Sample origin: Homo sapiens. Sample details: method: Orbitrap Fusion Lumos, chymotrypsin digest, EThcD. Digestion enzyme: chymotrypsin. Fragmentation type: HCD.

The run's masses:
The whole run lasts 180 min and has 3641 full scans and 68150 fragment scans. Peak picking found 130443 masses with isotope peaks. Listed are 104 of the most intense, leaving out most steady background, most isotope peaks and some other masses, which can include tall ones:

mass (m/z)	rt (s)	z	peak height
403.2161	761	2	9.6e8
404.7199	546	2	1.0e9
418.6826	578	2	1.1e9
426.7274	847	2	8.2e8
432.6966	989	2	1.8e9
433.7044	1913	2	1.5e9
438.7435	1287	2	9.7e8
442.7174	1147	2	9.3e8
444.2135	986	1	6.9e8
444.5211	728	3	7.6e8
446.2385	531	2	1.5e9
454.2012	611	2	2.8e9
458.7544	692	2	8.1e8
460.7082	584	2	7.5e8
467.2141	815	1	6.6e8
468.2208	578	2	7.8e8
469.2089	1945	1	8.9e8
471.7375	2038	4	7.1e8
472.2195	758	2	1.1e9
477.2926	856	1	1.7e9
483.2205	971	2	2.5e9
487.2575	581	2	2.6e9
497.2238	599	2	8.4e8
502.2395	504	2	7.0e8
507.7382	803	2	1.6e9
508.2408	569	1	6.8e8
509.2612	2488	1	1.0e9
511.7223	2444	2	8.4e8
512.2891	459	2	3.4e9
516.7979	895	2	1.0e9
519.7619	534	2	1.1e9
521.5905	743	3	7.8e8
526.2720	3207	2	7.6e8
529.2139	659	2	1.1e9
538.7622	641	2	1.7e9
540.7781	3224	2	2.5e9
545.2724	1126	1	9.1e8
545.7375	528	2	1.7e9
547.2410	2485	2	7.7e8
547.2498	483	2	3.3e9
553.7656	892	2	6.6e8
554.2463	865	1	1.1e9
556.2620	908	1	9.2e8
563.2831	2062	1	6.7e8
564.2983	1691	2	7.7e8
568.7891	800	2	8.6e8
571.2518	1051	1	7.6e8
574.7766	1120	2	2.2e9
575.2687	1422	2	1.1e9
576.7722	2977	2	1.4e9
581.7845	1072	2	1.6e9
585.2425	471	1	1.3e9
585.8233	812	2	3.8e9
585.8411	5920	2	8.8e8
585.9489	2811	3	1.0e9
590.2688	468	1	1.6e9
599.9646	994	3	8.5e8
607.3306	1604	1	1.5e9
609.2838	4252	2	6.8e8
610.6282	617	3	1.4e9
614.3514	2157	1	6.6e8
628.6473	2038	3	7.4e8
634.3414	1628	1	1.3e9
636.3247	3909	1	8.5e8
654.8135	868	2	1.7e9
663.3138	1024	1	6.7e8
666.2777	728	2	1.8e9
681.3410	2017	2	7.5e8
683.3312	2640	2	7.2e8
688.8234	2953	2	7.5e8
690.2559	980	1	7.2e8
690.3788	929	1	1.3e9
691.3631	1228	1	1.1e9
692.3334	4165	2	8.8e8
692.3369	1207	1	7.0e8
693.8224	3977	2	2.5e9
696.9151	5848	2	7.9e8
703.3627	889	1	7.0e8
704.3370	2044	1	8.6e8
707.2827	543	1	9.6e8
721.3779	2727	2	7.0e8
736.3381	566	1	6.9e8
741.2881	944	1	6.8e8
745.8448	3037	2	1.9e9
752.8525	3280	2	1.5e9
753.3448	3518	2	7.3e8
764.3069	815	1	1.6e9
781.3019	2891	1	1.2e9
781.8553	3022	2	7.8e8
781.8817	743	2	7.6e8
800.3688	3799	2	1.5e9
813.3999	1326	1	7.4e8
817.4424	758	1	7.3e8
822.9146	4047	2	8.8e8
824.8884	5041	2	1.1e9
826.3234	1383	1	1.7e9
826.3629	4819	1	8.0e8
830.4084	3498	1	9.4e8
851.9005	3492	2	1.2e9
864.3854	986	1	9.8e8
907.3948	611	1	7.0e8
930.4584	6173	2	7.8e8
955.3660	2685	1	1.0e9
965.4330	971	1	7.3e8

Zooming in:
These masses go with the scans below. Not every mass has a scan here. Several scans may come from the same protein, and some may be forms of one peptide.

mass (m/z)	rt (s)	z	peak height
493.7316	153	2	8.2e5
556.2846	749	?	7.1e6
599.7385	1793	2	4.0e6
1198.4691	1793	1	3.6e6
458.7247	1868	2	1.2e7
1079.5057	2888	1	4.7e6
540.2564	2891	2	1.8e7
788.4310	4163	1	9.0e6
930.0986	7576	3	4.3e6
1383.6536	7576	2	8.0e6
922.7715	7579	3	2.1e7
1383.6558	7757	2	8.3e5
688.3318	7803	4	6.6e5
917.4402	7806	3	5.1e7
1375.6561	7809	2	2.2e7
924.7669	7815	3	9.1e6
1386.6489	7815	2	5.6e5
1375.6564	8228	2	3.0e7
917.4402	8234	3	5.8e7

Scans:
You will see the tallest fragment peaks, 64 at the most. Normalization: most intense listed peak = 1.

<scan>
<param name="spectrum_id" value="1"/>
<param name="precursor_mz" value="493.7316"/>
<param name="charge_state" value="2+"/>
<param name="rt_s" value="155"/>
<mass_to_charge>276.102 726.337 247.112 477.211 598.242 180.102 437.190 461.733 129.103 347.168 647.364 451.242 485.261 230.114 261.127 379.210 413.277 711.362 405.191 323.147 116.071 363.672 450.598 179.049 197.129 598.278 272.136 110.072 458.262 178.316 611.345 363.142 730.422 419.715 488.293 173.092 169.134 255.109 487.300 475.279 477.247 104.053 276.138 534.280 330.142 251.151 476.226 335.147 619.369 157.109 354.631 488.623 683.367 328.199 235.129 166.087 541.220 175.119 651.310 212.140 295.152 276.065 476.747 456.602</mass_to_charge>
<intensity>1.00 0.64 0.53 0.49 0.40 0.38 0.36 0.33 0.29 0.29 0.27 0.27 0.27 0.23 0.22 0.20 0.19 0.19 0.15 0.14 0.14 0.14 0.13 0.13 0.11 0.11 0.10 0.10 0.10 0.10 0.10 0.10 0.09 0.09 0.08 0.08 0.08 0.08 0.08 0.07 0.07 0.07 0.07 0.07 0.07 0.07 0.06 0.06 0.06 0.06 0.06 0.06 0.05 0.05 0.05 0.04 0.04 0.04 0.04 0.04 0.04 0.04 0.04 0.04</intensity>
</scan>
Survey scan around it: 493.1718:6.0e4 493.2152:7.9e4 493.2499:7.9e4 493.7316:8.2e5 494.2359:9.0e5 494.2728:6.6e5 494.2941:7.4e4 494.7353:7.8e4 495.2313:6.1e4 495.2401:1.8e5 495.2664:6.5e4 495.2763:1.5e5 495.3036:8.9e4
ID: IM[Oxidation]KGAGHPC[Carbamidomethyl] (confidence 0.99)
Source protein: Putative protein-lysine deacylase ABHD14B (ABHD14B, Q96IU4)
Matched peaks: 179.049 = y1 +C[Carbamidomethyl] | 276.102 = y2 +P | 541.220 = y5 +AGH | 598.242 = y6 +G | 726.337 = y7 +K | 363.672 = y7(2+) | 437.190 = y8(2+) +M[Oxidation] | 261.127 = b2 +IM[Oxidation] | 711.362 = b7 | 405.191 = y8-CH4SO(2+) | 197.129 = b2-CH4SO | 647.364 = b7-CH4SO | 683.367 = a7 | 461.733 = parent-CH4SO(2+) | 323.147 = GAGH internal | 104.053 = Imm-M | 110.072 = Imm-H

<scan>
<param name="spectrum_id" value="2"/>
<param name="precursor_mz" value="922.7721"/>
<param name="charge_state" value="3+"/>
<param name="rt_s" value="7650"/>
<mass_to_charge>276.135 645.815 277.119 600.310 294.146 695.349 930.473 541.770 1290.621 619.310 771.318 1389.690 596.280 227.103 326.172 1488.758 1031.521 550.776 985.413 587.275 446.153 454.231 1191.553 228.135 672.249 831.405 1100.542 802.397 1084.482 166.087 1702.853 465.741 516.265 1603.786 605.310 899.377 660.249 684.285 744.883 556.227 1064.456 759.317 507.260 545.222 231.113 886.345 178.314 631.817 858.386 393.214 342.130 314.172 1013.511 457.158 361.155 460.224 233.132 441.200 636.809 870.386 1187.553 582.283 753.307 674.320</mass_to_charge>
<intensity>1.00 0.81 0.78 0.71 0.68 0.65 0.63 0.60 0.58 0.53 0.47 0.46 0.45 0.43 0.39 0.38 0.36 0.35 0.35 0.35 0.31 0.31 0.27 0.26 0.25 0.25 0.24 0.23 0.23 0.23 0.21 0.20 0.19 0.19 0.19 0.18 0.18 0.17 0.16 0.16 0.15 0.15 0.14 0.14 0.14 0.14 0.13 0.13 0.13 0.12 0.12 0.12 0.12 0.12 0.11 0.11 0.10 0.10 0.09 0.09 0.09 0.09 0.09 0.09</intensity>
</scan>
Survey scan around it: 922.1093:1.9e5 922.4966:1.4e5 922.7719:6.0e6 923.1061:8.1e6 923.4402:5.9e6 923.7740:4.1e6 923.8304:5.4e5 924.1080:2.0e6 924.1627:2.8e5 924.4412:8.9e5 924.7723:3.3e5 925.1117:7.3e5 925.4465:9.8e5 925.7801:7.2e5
ID: M[Oxidation]ISRTPEVTC[Carbamidomethyl]VVVDVSQDDPEVQF (confidence 0.99)
Matched peaks: 166.087 = y1 +F | 294.146 = y2 +Q | 393.214 = y3 +V | 619.310 = y5 +PE | 1064.456 = y9 | 605.310 = b5 | 831.405 = b7 +PE | 930.473 = b8 +V | 465.741 = b8(2+) | 1031.521 = b9 +T | 516.265 = b9(2+) | 1191.553 = b10 +C[Carbamidomethyl] | 596.280 = b10(2+) | 1290.621 = b11 +V | 645.815 = b11(2+) | 1389.690 = b12 +V | 695.349 = b12(2+) | 1488.758 = b13 +V | 744.883 = b13(2+) | 1603.786 = b14 +D | 802.397 = b14(2+) | 1702.853 = b15 +V | 1187.553 = b21(2+) | 276.135 = y2-H2O | 277.119 = y2-NH3 | 1013.511 = b9-H2O | 507.260 = b9-H2O(2+) | 587.275 = b10-H2O(2+) | 636.809 = b11-H2O(2+) | 233.132 = a2 | 227.103 = PE internal | 228.135 = VQ internal | 314.172 = VVD internal | 326.172 = PEV internal | 342.130 = DPE internal | 361.155 = VTC[Carbamidomethyl] internal | 441.200 = DPEV internal | 446.153 = SQDD internal | 454.231 = PEVQ internal | 457.158 = DDPE internal | 460.224 = VTC[Carbamidomethyl]V internal

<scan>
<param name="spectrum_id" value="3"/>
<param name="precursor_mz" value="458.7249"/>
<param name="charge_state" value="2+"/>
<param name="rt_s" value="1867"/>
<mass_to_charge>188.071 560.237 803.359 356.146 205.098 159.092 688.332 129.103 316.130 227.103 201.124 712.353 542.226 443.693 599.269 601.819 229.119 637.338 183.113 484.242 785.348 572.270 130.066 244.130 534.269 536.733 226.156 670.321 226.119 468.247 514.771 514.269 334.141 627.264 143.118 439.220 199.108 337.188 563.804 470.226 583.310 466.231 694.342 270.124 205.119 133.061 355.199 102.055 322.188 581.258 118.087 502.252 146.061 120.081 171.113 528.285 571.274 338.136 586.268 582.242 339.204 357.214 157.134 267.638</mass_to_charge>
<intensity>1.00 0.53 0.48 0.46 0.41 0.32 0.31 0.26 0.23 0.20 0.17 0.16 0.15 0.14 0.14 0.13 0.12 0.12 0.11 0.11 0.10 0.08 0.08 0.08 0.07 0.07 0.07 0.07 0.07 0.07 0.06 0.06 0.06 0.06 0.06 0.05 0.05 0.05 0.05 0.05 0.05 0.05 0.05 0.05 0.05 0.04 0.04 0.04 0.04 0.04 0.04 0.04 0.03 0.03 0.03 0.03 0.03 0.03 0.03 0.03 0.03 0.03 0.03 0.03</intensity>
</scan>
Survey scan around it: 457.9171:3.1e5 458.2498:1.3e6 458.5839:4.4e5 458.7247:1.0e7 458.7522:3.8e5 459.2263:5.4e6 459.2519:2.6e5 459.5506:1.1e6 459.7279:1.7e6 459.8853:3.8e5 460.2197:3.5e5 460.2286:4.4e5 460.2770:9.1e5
ID: LDKPEEW (confidence 0.99)
Source protein: Putative protein-lysine deacylase ABHD14B (ABHD14B, Q96IU4)
Matched peaks: 205.098 = y1 +W | 334.141 = y2 +E | 560.237 = y4 +PE | 688.332 = y5 +K | 803.359 = y6 +D | 229.119 = b2 +LD | 357.214 = b3 +K | 583.310 = b5 +PE | 712.353 = b6 +E | 316.130 = y2-H2O | 542.226 = y4-H2O | 670.321 = y5-H2O | 785.348 = y6-H2O | 339.204 = b3-H2O | 694.342 = b6-H2O | 201.124 = a2 | 199.108 = PE-CO internal | 226.156 = KP internal | 227.103 = PE internal | 244.130 = DK internal | 337.188 = KPE-H2O internal | 338.136 = PEE-H2O internal | 355.199 = KPE internal | 356.146 = PEE internal | 470.226 = DKPE internal | 484.242 = KPEE internal | 102.055 = Imm-E | 159.092 = Imm-W

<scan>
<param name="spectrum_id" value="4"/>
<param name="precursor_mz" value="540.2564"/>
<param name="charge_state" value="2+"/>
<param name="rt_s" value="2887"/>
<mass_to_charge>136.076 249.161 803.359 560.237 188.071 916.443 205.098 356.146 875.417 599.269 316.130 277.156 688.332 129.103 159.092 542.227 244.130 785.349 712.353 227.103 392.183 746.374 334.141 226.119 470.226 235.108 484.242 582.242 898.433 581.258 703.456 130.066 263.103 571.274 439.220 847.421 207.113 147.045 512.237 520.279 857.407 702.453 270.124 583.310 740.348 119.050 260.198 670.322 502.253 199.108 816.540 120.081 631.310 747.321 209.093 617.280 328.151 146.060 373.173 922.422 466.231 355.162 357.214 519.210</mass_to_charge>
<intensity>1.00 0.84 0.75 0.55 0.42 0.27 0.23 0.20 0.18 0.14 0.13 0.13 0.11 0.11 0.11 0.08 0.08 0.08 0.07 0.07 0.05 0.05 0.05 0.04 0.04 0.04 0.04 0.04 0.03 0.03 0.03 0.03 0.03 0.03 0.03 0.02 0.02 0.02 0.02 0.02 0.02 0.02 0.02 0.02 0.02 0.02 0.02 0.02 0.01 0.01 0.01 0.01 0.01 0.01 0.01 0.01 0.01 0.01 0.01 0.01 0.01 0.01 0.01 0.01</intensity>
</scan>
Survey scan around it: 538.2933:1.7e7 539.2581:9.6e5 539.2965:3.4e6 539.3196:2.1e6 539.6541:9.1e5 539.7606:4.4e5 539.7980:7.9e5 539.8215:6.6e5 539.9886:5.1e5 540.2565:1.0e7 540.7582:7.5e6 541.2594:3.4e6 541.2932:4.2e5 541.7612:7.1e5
Relative to scan 3, the neutral mass is about 163.06 Da heavier. The peaks in common include scan 3's y1, y2, y4, y5 and y6. Moved by the same mass: that scan's b2 to 392.183 (b3 here), b3 to 520.279 (b4 here), b5 to 746.374 (b6 here), b6 to 875.417 (b7 here).
ID: YLDKPEEW (confidence 0.99)
Source protein: Putative protein-lysine deacylase ABHD14B (ABHD14B, Q96IU4)
Matched peaks: 205.098 = y1 +W | 334.141 = y2 +E | 560.237 = y4 +PE | 688.332 = y5 +K | 803.359 = y6 +D | 916.443 = y7 +L | 277.156 = b2 +YL | 392.183 = b3 +D | 520.279 = b4 +K | 746.374 = b6 +PE | 875.417 = b7 +E | 316.130 = y2-H2O | 542.227 = y4-H2O | 670.322 = y5-H2O | 785.349 = y6-H2O | 898.433 = y7-H2O | 857.407 = b7-H2O | 249.161 = a2 | 847.421 = a7 | 199.108 = PE-CO internal | 209.093 = PE-H2O internal | 227.103 = PE internal | 244.130 = DK internal | 356.146 = PEE internal | 357.214 = LDK internal | 470.226 = DKPE internal | 484.242 = KPEE internal | 136.076 = Imm-Y | 159.092 = Imm-W

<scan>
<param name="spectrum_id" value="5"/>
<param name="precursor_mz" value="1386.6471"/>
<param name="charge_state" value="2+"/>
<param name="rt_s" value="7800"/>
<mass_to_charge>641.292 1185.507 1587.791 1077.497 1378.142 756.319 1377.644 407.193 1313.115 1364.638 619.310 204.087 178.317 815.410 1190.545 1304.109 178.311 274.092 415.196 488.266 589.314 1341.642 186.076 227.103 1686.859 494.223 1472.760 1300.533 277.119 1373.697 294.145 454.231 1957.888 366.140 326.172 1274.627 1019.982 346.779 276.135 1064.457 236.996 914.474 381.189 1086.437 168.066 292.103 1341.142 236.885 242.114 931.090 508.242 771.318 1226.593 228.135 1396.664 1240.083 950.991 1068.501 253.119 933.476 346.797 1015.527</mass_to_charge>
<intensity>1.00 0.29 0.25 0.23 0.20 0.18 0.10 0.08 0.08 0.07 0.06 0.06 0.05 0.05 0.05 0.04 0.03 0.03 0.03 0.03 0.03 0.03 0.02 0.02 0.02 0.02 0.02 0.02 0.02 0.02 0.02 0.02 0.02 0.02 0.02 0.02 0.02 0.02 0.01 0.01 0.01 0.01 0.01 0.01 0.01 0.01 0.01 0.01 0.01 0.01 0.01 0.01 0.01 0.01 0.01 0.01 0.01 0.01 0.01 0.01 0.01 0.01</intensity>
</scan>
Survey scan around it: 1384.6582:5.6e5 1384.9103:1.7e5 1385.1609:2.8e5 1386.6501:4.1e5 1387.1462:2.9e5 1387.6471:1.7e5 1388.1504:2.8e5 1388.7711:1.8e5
ID: MISRTPEVTC[Carbamidomethyl]VVVDVSQDDPEVQF + a sodium ion in place of a proton (+21.982 Da) (site open) (confidence 0.90)
Matched peaks: 294.145 = y2 +QF | 641.292 = y5 +PE[Cation:Na]V | 756.319 = y6 +D | 1086.437 = y9 +SQD | 1185.507 = y10 +V | 1300.533 = y11 +D | 1957.888 = y17 | 488.266 = b4 | 589.314 = b5 +T | 815.410 = b7 +PE | 914.474 = b8 +V | 1015.527 = b9 +T | 1274.627 = b11 +C[Carbamidomethyl]V | 1373.697 = b12 +V | 1472.760 = b13 +V | 1587.791 = b14 +D | 1686.859 = b15 +V | 1190.545 = b21(2+) | 1240.083 = b22(2+) +V | 1304.109 = b23(2+) +Q | 276.135 = y2-H2O | 277.119 = y2-NH3 | 1377.644 = parent-H2O(2+) | 1378.142 = parent-NH3(2+) | 227.103 = PE internal | 228.135 = VQ internal | 326.172 = PEV internal

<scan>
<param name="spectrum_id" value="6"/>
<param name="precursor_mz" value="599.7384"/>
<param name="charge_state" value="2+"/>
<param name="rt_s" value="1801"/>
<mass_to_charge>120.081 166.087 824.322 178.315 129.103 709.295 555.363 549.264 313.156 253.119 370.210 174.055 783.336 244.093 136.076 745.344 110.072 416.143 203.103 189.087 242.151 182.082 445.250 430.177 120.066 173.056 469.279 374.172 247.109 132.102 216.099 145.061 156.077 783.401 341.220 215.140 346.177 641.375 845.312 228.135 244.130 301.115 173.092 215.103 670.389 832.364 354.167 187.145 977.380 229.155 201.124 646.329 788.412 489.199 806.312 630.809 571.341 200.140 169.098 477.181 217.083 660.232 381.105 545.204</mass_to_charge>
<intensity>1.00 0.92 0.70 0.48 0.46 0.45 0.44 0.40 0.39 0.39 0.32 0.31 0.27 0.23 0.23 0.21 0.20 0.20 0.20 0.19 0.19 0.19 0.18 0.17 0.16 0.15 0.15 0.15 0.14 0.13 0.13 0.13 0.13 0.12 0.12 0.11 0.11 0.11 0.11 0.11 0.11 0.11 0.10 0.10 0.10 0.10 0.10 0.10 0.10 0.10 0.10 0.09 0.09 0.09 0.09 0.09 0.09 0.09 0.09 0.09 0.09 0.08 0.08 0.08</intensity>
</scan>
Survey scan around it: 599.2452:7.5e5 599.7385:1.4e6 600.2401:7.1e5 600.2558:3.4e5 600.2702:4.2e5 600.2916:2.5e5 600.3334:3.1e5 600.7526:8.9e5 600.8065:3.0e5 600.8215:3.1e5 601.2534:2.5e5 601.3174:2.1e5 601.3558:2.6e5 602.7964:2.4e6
ID: GDQDPM[Oxidation]GQTSF (confidence 0.99)
Source protein: Putative protein-lysine deacylase ABHD14B (ABHD14B, Q96IU4)
Matched peaks: 166.087 = y1 +F | 253.119 = y2 +S | 354.167 = y3 +T | 783.336 = y7 | 173.056 = b2 +GD | 301.115 = b3 +Q | 416.143 = b4 +D | 660.232 = b6 +PM[Oxidation] | 845.312 = b8 +GQ | 145.061 = a2 | 430.177 = PM[Oxidation]GQ internal | 120.081 = Imm-F

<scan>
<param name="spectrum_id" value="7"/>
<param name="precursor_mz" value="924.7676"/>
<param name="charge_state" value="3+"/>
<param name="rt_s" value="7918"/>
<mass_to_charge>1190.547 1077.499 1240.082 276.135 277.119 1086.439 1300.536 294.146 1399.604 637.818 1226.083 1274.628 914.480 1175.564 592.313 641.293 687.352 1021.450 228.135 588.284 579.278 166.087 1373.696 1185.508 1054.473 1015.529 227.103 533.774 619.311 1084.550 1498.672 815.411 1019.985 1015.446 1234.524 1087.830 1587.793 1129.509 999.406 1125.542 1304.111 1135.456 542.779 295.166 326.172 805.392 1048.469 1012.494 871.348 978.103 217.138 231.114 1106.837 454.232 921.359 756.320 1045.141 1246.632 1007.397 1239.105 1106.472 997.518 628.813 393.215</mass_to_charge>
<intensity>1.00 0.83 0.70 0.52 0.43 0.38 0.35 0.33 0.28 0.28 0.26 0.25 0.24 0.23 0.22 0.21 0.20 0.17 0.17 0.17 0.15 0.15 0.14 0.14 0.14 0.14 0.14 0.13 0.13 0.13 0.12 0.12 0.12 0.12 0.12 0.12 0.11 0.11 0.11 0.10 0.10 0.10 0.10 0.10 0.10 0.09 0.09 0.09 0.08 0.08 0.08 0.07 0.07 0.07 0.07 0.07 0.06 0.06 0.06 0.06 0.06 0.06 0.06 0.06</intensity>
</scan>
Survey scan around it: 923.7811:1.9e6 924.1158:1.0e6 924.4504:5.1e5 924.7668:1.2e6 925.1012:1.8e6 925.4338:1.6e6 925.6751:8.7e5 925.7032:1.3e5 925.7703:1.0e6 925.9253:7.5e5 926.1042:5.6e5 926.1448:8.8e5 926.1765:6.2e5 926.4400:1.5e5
Same neutral mass as scan 5, at another charge, but 2 min later. A modification may sit on another residue here, which would move the fragments between the two sites. Shared peaks include scan 5's b14, b21(2+), b22(2+), b23(2+), y2, y9, y10 and y11.
ID: MISRTPEVTC[Carbamidomethyl]VVVDVSQDDPEVQF with a sodium ion in place of a proton (+21.982 Da); the site is not settled (confidence 0.90)
Matched peaks: 166.087 = y1 +F | 294.146 = y2 +Q | 393.215 = y3 +V | 619.311 = y5 +PE | 871.348 = y7 +D[Cation:Na]D | 999.406 = y8 +Q | 1086.439 = y9 +S | 1185.508 = y10 +V | 1300.536 = y11 +D | 1399.604 = y12 +V | 1498.672 = y13 +V | 815.411 = b7 | 914.480 = b8 +V | 1015.529 = b9 +T | 1175.564 = b10 +C[Carbamidomethyl] | 588.284 = b10(2+) | 1274.628 = b11 +V | 637.818 = b11(2+) | 1373.696 = b12 +V | 687.352 = b12(2+) | 1587.793 = b14 +VD | 1019.985 = b18(2+) | 1077.499 = b19(2+) +D | 1190.547 = b21(2+) +PE | 1240.082 = b22(2+) +V | 1304.111 = b23(2+) +Q | 276.135 = y2-H2O | 277.119 = y2-NH3 | 997.518 = b9-H2O | 579.278 = b10-H2O(2+) | 628.813 = b11-H2O(2+) | 217.138 = a2 | 1246.632 = a11 | 227.103 = PE internal | 228.135 = VQ internal | 326.172 = PEV internal | 454.232 = PEVQ internal

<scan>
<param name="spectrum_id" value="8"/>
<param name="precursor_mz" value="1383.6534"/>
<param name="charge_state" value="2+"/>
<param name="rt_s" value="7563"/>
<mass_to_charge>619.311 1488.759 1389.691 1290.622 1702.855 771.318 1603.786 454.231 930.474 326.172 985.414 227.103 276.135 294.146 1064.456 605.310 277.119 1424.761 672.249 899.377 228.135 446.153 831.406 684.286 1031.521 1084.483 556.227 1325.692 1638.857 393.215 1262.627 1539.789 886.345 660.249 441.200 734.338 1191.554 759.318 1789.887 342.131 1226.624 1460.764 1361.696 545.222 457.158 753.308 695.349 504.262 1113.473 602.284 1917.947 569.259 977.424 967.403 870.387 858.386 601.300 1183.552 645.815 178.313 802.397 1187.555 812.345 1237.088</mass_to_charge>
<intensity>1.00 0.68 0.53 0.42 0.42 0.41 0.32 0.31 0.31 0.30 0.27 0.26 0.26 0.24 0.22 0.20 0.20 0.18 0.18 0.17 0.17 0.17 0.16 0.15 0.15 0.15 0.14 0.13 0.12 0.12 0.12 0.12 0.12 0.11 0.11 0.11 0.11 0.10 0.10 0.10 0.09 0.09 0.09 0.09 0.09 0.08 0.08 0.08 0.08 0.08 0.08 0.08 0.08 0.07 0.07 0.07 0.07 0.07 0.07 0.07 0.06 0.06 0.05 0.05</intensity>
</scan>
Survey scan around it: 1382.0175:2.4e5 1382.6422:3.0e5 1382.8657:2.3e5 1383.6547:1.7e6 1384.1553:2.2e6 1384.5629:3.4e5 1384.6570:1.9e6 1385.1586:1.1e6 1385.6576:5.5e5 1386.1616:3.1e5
The same neutral mass as scan 2, at another charge. Shared peaks include scan 2's b14, b14(2+), b15, b21(2+), y2, y3, y5 and y9.
ID: M[Oxidation]ISRTPEVTC[Carbamidomethyl]VVVDVSQDDPEVQF (confidence 0.99)
Matched peaks: 294.146 = y2 +QF | 393.215 = y3 +V | 619.311 = y5 +PE | 734.338 = y6 +D | 977.424 = y8 +QD | 1064.456 = y9 +S | 504.262 = b4 | 605.310 = b5 +T | 831.406 = b7 +PE | 930.474 = b8 +V | 1031.521 = b9 +T | 1191.554 = b10 +C[Carbamidomethyl] | 1290.622 = b11 +V | 1389.691 = b12 +V | 695.349 = b12(2+) | 1488.759 = b13 +V | 1603.786 = b14 +D | 802.397 = b14(2+) | 1702.855 = b15 +V | 1789.887 = b16 +S | 1917.947 = b17 +Q | 1187.555 = b21(2+) | 1237.088 = b22(2+) +V | 276.135 = y2-H2O | 277.119 = y2-NH3 | 601.300 = y5-H2O | 602.284 = y5-NH3 | 1226.624 = b11-CH4SO | 1325.692 = b12-CH4SO | 1424.761 = b13-CH4SO | 1539.789 = b14-CH4SO | 1638.857 = b15-CH4SO | 1262.627 = a11 | 1361.696 = a12 | 1460.764 = a13 | 227.103 = PE internal | 228.135 = VQ internal | 326.172 = PEV internal | 342.131 = DPE internal | 441.200 = DPEV internal | 446.153 = SQDD internal | 454.231 = PEVQ internal | 457.158 = DDPE internal

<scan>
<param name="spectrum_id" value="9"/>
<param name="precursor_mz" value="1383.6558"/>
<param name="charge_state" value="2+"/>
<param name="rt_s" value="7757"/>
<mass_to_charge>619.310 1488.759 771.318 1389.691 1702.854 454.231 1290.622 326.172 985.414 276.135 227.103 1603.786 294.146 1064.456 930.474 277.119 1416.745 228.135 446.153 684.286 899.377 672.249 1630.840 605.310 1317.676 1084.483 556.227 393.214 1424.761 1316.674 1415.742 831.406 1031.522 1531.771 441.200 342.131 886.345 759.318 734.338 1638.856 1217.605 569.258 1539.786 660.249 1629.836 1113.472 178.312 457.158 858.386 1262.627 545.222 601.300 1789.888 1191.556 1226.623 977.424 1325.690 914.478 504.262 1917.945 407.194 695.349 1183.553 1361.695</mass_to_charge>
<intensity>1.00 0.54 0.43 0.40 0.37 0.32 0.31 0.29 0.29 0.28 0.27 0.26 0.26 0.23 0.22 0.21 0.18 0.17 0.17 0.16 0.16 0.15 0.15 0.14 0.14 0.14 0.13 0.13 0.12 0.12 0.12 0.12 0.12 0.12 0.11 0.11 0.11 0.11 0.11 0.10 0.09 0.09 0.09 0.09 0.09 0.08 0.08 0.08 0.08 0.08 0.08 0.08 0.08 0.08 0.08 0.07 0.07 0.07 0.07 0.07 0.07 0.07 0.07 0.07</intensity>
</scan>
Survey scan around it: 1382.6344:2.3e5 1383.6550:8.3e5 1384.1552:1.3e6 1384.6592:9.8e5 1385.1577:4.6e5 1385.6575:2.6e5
The same neutral mass as scan 2, at another charge, but 2 min later. Recurring here: that scan's b12(2+), b13, b14, b15, y2, y3, y5 and y9.
ID: M[Oxidation]ISRTPEVTC[Carbamidomethyl]VVVDVSQDDPEVQF (confidence 0.99)
Matched peaks: 294.146 = y2 +QF | 393.214 = y3 +V | 619.310 = y5 +PE | 734.338 = y6 +D | 977.424 = y8 +QD | 1064.456 = y9 +S | 504.262 = b4 | 605.310 = b5 +T | 831.406 = b7 +PE | 930.474 = b8 +V | 1031.522 = b9 +T | 1191.556 = b10 +C[Carbamidomethyl] | 1290.622 = b11 +V | 1389.691 = b12 +V | 695.349 = b12(2+) | 1488.759 = b13 +V | 1603.786 = b14 +D | 1702.854 = b15 +V | 1789.888 = b16 +S | 1917.945 = b17 +Q | 276.135 = y2-H2O | 277.119 = y2-NH3 | 601.300 = y5-H2O | 1226.623 = b11-CH4SO | 1325.690 = b12-CH4SO | 1424.761 = b13-CH4SO | 1539.786 = b14-CH4SO | 1638.856 = b15-CH4SO | 1262.627 = a11 | 1361.695 = a12 | 227.103 = PE internal | 228.135 = VQ internal | 326.172 = PEV internal | 342.131 = DPE internal | 441.200 = DPEV internal | 446.153 = SQDD internal | 454.231 = PEVQ internal | 457.158 = DDPE internal

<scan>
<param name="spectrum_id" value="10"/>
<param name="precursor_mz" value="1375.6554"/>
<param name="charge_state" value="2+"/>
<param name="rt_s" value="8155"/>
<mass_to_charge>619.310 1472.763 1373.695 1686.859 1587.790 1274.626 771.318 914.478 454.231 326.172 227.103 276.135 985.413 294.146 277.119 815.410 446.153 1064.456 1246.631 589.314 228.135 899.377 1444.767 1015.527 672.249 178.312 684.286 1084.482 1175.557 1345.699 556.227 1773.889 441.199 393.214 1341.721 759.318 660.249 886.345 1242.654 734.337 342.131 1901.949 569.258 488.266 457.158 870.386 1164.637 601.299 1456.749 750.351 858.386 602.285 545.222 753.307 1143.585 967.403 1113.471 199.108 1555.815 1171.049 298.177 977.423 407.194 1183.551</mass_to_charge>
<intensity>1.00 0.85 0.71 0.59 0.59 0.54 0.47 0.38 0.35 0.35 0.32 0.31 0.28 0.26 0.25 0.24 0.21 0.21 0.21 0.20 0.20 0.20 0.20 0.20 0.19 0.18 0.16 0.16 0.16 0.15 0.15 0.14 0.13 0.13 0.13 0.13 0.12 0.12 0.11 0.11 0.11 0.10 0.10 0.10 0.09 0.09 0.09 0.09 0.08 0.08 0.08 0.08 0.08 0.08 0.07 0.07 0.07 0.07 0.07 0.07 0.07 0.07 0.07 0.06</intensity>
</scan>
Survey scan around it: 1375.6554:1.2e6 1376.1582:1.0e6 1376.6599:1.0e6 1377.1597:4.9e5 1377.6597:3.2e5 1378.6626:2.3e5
Against scan 8, this peptide measures about 16.00 Da lighter. The peaks in common include that scan's y2, y3, y5, y6, y8 and y9. Shifted by that mass: that scan's b4 to 488.266, b5 to 589.314, b7 to 815.410, b8 to 914.478, b9 to 1015.527.
ID: MISRTPEVTC[Carbamidomethyl]VVVDVSQDDPEVQF (confidence 0.99)
Matched peaks: 294.146 = y2 +QF | 393.214 = y3 +V | 619.310 = y5 +PE | 734.337 = y6 +D | 977.423 = y8 +QD | 1064.456 = y9 +S | 488.266 = b4 | 589.314 = b5 +T | 815.410 = b7 +PE | 914.478 = b8 +V | 1015.527 = b9 +T | 1175.557 = b10 +C[Carbamidomethyl] | 1274.626 = b11 +V | 1373.695 = b12 +V | 1472.763 = b13 +V | 1587.790 = b14 +D | 1686.859 = b15 +V | 1773.889 = b16 +S | 1901.949 = b17 +Q | 276.135 = y2-H2O | 277.119 = y2-NH3 | 601.299 = y5-H2O | 602.285 = y5-NH3 | 1171.049 = b21-NH3(2+) | 1246.631 = a11 | 1345.699 = a12 | 1444.767 = a13 | 199.108 = TP internal | 227.103 = PE internal | 228.135 = VQ internal | 326.172 = PEV internal | 342.131 = DPE internal | 441.199 = DPEV internal | 446.153 = SQDD internal | 454.231 = PEVQ internal | 457.158 = DDPE internal

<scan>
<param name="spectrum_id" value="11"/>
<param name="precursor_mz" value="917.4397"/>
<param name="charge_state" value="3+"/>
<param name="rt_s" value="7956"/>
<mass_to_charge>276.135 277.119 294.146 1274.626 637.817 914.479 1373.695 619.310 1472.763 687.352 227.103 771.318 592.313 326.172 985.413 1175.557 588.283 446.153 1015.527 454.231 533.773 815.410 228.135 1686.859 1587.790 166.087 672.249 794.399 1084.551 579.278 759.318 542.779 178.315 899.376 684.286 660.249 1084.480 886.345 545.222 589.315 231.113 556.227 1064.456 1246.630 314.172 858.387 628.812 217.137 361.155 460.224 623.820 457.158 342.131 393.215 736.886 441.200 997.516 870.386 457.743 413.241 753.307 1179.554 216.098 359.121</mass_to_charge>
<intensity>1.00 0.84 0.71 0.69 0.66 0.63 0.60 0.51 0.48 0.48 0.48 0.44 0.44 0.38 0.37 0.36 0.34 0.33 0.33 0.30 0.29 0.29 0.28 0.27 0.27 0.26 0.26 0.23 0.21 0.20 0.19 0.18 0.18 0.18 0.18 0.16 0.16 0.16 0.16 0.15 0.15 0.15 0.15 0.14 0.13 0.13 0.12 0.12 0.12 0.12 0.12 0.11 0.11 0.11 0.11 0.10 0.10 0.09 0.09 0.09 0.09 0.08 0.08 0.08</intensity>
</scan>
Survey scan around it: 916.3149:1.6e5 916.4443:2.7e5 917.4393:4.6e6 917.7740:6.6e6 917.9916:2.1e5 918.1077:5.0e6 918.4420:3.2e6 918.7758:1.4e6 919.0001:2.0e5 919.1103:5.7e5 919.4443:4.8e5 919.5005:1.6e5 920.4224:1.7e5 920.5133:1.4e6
The same neutral mass as scan 10, at another charge, but 3 min earlier. The peaks in common include that scan's b12, b13, b14, b15, y2, y3, y5 and y9.
ID: MISRTPEVTC[Carbamidomethyl]VVVDVSQDDPEVQF (confidence 0.99)
Matched peaks: 166.087 = y1 +F | 294.146 = y2 +Q | 393.215 = y3 +V | 619.310 = y5 +PE | 1064.456 = y9 | 589.315 = b5 | 815.410 = b7 +PE | 914.479 = b8 +V | 457.743 = b8(2+) | 1015.527 = b9 +T | 1175.557 = b10 +C[Carbamidomethyl] | 588.283 = b10(2+) | 1274.626 = b11 +V | 637.817 = b11(2+) | 1373.695 = b12 +V | 687.352 = b12(2+) | 1472.763 = b13 +V | 736.886 = b13(2+) | 1587.790 = b14 +D | 794.399 = b14(2+) | 1686.859 = b15 +V | 1179.554 = b21(2+) | 276.135 = y2-H2O | 277.119 = y2-NH3 | 997.516 = b9-H2O | 579.278 = b10-H2O(2+) | 628.812 = b11-H2O(2+) | 217.137 = a2 | 1246.630 = a11 | 216.098 = SQ internal | 227.103 = PE internal | 228.135 = VQ internal | 314.172 = VVD internal | 326.172 = PEV internal | 342.131 = DPE internal | 359.121 = QDD internal | 361.155 = VTC[Carbamidomethyl] internal | 413.241 = VVVD internal | 441.200 = DPEV internal | 446.153 = SQDD internal | 454.231 = PEVQ internal | 457.158 = DDPE internal | 460.224 = VTC[Carbamidomethyl]V internal

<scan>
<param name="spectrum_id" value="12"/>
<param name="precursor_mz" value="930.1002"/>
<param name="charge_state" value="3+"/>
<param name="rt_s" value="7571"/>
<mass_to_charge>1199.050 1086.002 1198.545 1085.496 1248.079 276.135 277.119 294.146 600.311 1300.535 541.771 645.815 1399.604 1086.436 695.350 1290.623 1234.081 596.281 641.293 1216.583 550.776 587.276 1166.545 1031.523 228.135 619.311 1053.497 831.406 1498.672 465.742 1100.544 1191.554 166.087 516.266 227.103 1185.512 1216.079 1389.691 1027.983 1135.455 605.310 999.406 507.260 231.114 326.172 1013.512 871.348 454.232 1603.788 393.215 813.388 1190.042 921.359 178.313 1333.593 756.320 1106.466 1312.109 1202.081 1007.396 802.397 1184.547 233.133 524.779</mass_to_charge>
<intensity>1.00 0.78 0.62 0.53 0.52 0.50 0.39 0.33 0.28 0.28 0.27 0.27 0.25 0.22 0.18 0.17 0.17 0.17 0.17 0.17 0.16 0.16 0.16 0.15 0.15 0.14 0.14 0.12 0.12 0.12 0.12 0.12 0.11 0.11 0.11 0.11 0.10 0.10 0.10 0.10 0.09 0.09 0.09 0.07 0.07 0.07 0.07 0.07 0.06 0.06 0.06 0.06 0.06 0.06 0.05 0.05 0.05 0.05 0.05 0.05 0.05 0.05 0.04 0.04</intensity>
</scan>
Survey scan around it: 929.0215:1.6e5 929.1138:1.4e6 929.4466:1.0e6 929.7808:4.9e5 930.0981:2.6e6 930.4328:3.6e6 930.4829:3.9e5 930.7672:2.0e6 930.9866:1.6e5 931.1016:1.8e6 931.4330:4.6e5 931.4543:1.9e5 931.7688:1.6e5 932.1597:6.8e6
Relative to scan 7, the neutral mass is about 16.00 Da heavier. The peaks in common include that scan's y5, y7, y8, y9, y10, y11, y12 and y13. Moved by the same mass, divided by the ion's charge: that scan's b7 to 831.406, b9 to 1031.523, b10 to 1191.554, b10(2+) to 596.281, b11 to 1290.623.
ID: M[Oxidation]ISRTPEVTC[Carbamidomethyl]VVVDVSQDDPEVQF with a sodium ion in place of a proton (+21.982 Da); the site is not settled (confidence 0.90)
Matched peaks: 166.087 = y1 +F | 294.146 = y2 +Q | 393.215 = y3 +V | 619.311 = y5 +PE | 871.348 = y7 +D[Cation:Na]D | 999.406 = y8 +Q | 1086.436 = y9 +S | 1185.512 = y10 +V | 1300.535 = y11 +D | 1399.604 = y12 +V | 1498.672 = y13 +V | 605.310 = b5 | 831.406 = b7 +PE | 465.742 = b8(2+) +V | 1031.523 = b9 +T | 516.266 = b9(2+) | 1191.554 = b10 +C[Carbamidomethyl] | 596.281 = b10(2+) | 1290.623 = b11 +V | 645.815 = b11(2+) | 1389.691 = b12 +V | 695.350 = b12(2+) | 1603.788 = b14 +VD | 802.397 = b14(2+) | 1027.983 = b18(2+) | 1085.496 = b19(2+) +D | 1198.545 = b21(2+) +PE | 1248.079 = b22(2+) +V | 1312.109 = b23(2+) +Q | 276.135 = y2-H2O | 277.119 = y2-NH3 | 813.388 = b7-H2O | 1013.512 = b9-H2O | 507.260 = b9-H2O(2+) | 587.276 = b10-H2O(2+) | 233.133 = a2 | 227.103 = PE internal | 228.135 = VQ internal | 326.172 = PEV internal | 454.232 = PEVQ internal | 1086.002 = b19(2+) 13C | 1199.050 = b21(2+) 13C

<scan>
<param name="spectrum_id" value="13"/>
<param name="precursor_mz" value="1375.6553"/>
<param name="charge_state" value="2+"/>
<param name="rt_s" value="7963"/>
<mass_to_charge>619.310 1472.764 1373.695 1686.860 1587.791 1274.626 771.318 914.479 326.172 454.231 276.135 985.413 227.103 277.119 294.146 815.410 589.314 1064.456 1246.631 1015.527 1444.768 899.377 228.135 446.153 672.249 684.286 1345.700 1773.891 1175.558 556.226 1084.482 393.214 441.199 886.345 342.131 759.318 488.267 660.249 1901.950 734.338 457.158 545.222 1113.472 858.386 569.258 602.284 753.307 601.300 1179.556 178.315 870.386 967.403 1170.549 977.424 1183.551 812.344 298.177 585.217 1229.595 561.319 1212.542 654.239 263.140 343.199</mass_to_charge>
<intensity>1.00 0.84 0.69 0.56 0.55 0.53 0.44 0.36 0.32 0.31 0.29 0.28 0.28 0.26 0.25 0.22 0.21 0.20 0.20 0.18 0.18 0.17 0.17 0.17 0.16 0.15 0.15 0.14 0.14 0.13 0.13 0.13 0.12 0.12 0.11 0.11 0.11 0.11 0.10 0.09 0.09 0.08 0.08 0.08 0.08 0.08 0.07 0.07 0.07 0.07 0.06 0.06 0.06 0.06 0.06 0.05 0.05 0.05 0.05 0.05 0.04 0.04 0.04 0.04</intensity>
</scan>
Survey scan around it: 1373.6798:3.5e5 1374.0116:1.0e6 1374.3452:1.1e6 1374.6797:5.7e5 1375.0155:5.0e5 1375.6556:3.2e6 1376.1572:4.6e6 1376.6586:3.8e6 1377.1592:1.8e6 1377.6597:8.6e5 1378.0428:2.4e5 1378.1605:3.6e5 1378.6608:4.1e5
The same precursor as scan 10, but 3 min earlier. The peaks in common include scan 10's b16, b17, y2, y3, y5, y6, y8 and y9.
ID: MISRTPEVTC[Carbamidomethyl]VVVDVSQDDPEVQF (confidence 0.99)
Matched peaks: 294.146 = y2 +QF | 393.214 = y3 +V | 619.310 = y5 +PE | 734.338 = y6 +D | 977.424 = y8 +QD | 1064.456 = y9 +S | 488.267 = b4 | 589.314 = b5 +T | 815.410 = b7 +PE | 914.479 = b8 +V | 1015.527 = b9 +T | 1175.558 = b10 +C[Carbamidomethyl] | 1274.626 = b11 +V | 1373.695 = b12 +V | 1472.764 = b13 +V | 1587.791 = b14 +D | 1686.860 = b15 +V | 1773.891 = b16 +S | 1901.950 = b17 +Q | 1179.556 = b21(2+) | 276.135 = y2-H2O | 277.119 = y2-NH3 | 601.300 = y5-H2O | 602.284 = y5-NH3 | 1170.549 = b21-H2O(2+) | 561.319 = a5 | 1246.631 = a11 | 1345.700 = a12 | 1444.768 = a13 | 227.103 = PE internal | 228.135 = VQ internal | 326.172 = PEV internal | 342.131 = DPE internal | 441.199 = DPEV internal | 446.153 = SQDD internal | 454.231 = PEVQ internal | 457.158 = DDPE internal

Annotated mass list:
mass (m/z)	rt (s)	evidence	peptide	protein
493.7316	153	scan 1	IM[Oxidation]KGAGHPC[Carbamidomethyl]	ABHD14B
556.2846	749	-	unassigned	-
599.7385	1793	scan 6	GDQDPM[Oxidation]GQTSF	ABHD14B
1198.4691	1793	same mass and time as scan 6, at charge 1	GDQDPM[Oxidation]GQTSF	ABHD14B
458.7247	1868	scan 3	LDKPEEW	ABHD14B
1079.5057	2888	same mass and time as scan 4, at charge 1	YLDKPEEW	ABHD14B
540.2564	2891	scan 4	YLDKPEEW	ABHD14B
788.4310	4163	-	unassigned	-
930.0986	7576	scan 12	M[Oxidation]ISRTPEVTC[Carbamidomethyl]VVVDVSQDDPEVQF + a sodium ion in place of a proton (+21.982 Da) (site open)	-
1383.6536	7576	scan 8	M[Oxidation]ISRTPEVTC[Carbamidomethyl]VVVDVSQDDPEVQF	-
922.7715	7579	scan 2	M[Oxidation]ISRTPEVTC[Carbamidomethyl]VVVDVSQDDPEVQF	-
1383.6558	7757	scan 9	M[Oxidation]ISRTPEVTC[Carbamidomethyl]VVVDVSQDDPEVQF	-
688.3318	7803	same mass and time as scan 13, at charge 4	MISRTPEVTC[Carbamidomethyl]VVVDVSQDDPEVQF	-
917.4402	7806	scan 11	MISRTPEVTC[Carbamidomethyl]VVVDVSQDDPEVQF	-
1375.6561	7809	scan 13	MISRTPEVTC[Carbamidomethyl]VVVDVSQDDPEVQF	-
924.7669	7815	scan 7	MISRTPEVTC[Carbamidomethyl]VVVDVSQDDPEVQF with a sodium ion in place of a proton (+21.982 Da); the site is not settled	-
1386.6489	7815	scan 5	MISRTPEVTC[Carbamidomethyl]VVVDVSQDDPEVQF + a sodium ion in place of a proton (+21.982 Da) (site open)	-
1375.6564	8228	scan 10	MISRTPEVTC[Carbamidomethyl]VVVDVSQDDPEVQF	-
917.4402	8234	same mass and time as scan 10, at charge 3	MISRTPEVTC[Carbamidomethyl]VVVDVSQDDPEVQF	-

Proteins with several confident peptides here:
- Scans 1, 3, 4 and 6: 4 peptides of Putative protein-lysine deacylase ABHD14B (ABHD14B, Q96IU4). These scans cover residues 159-169 and 182-198 of its 210 residues.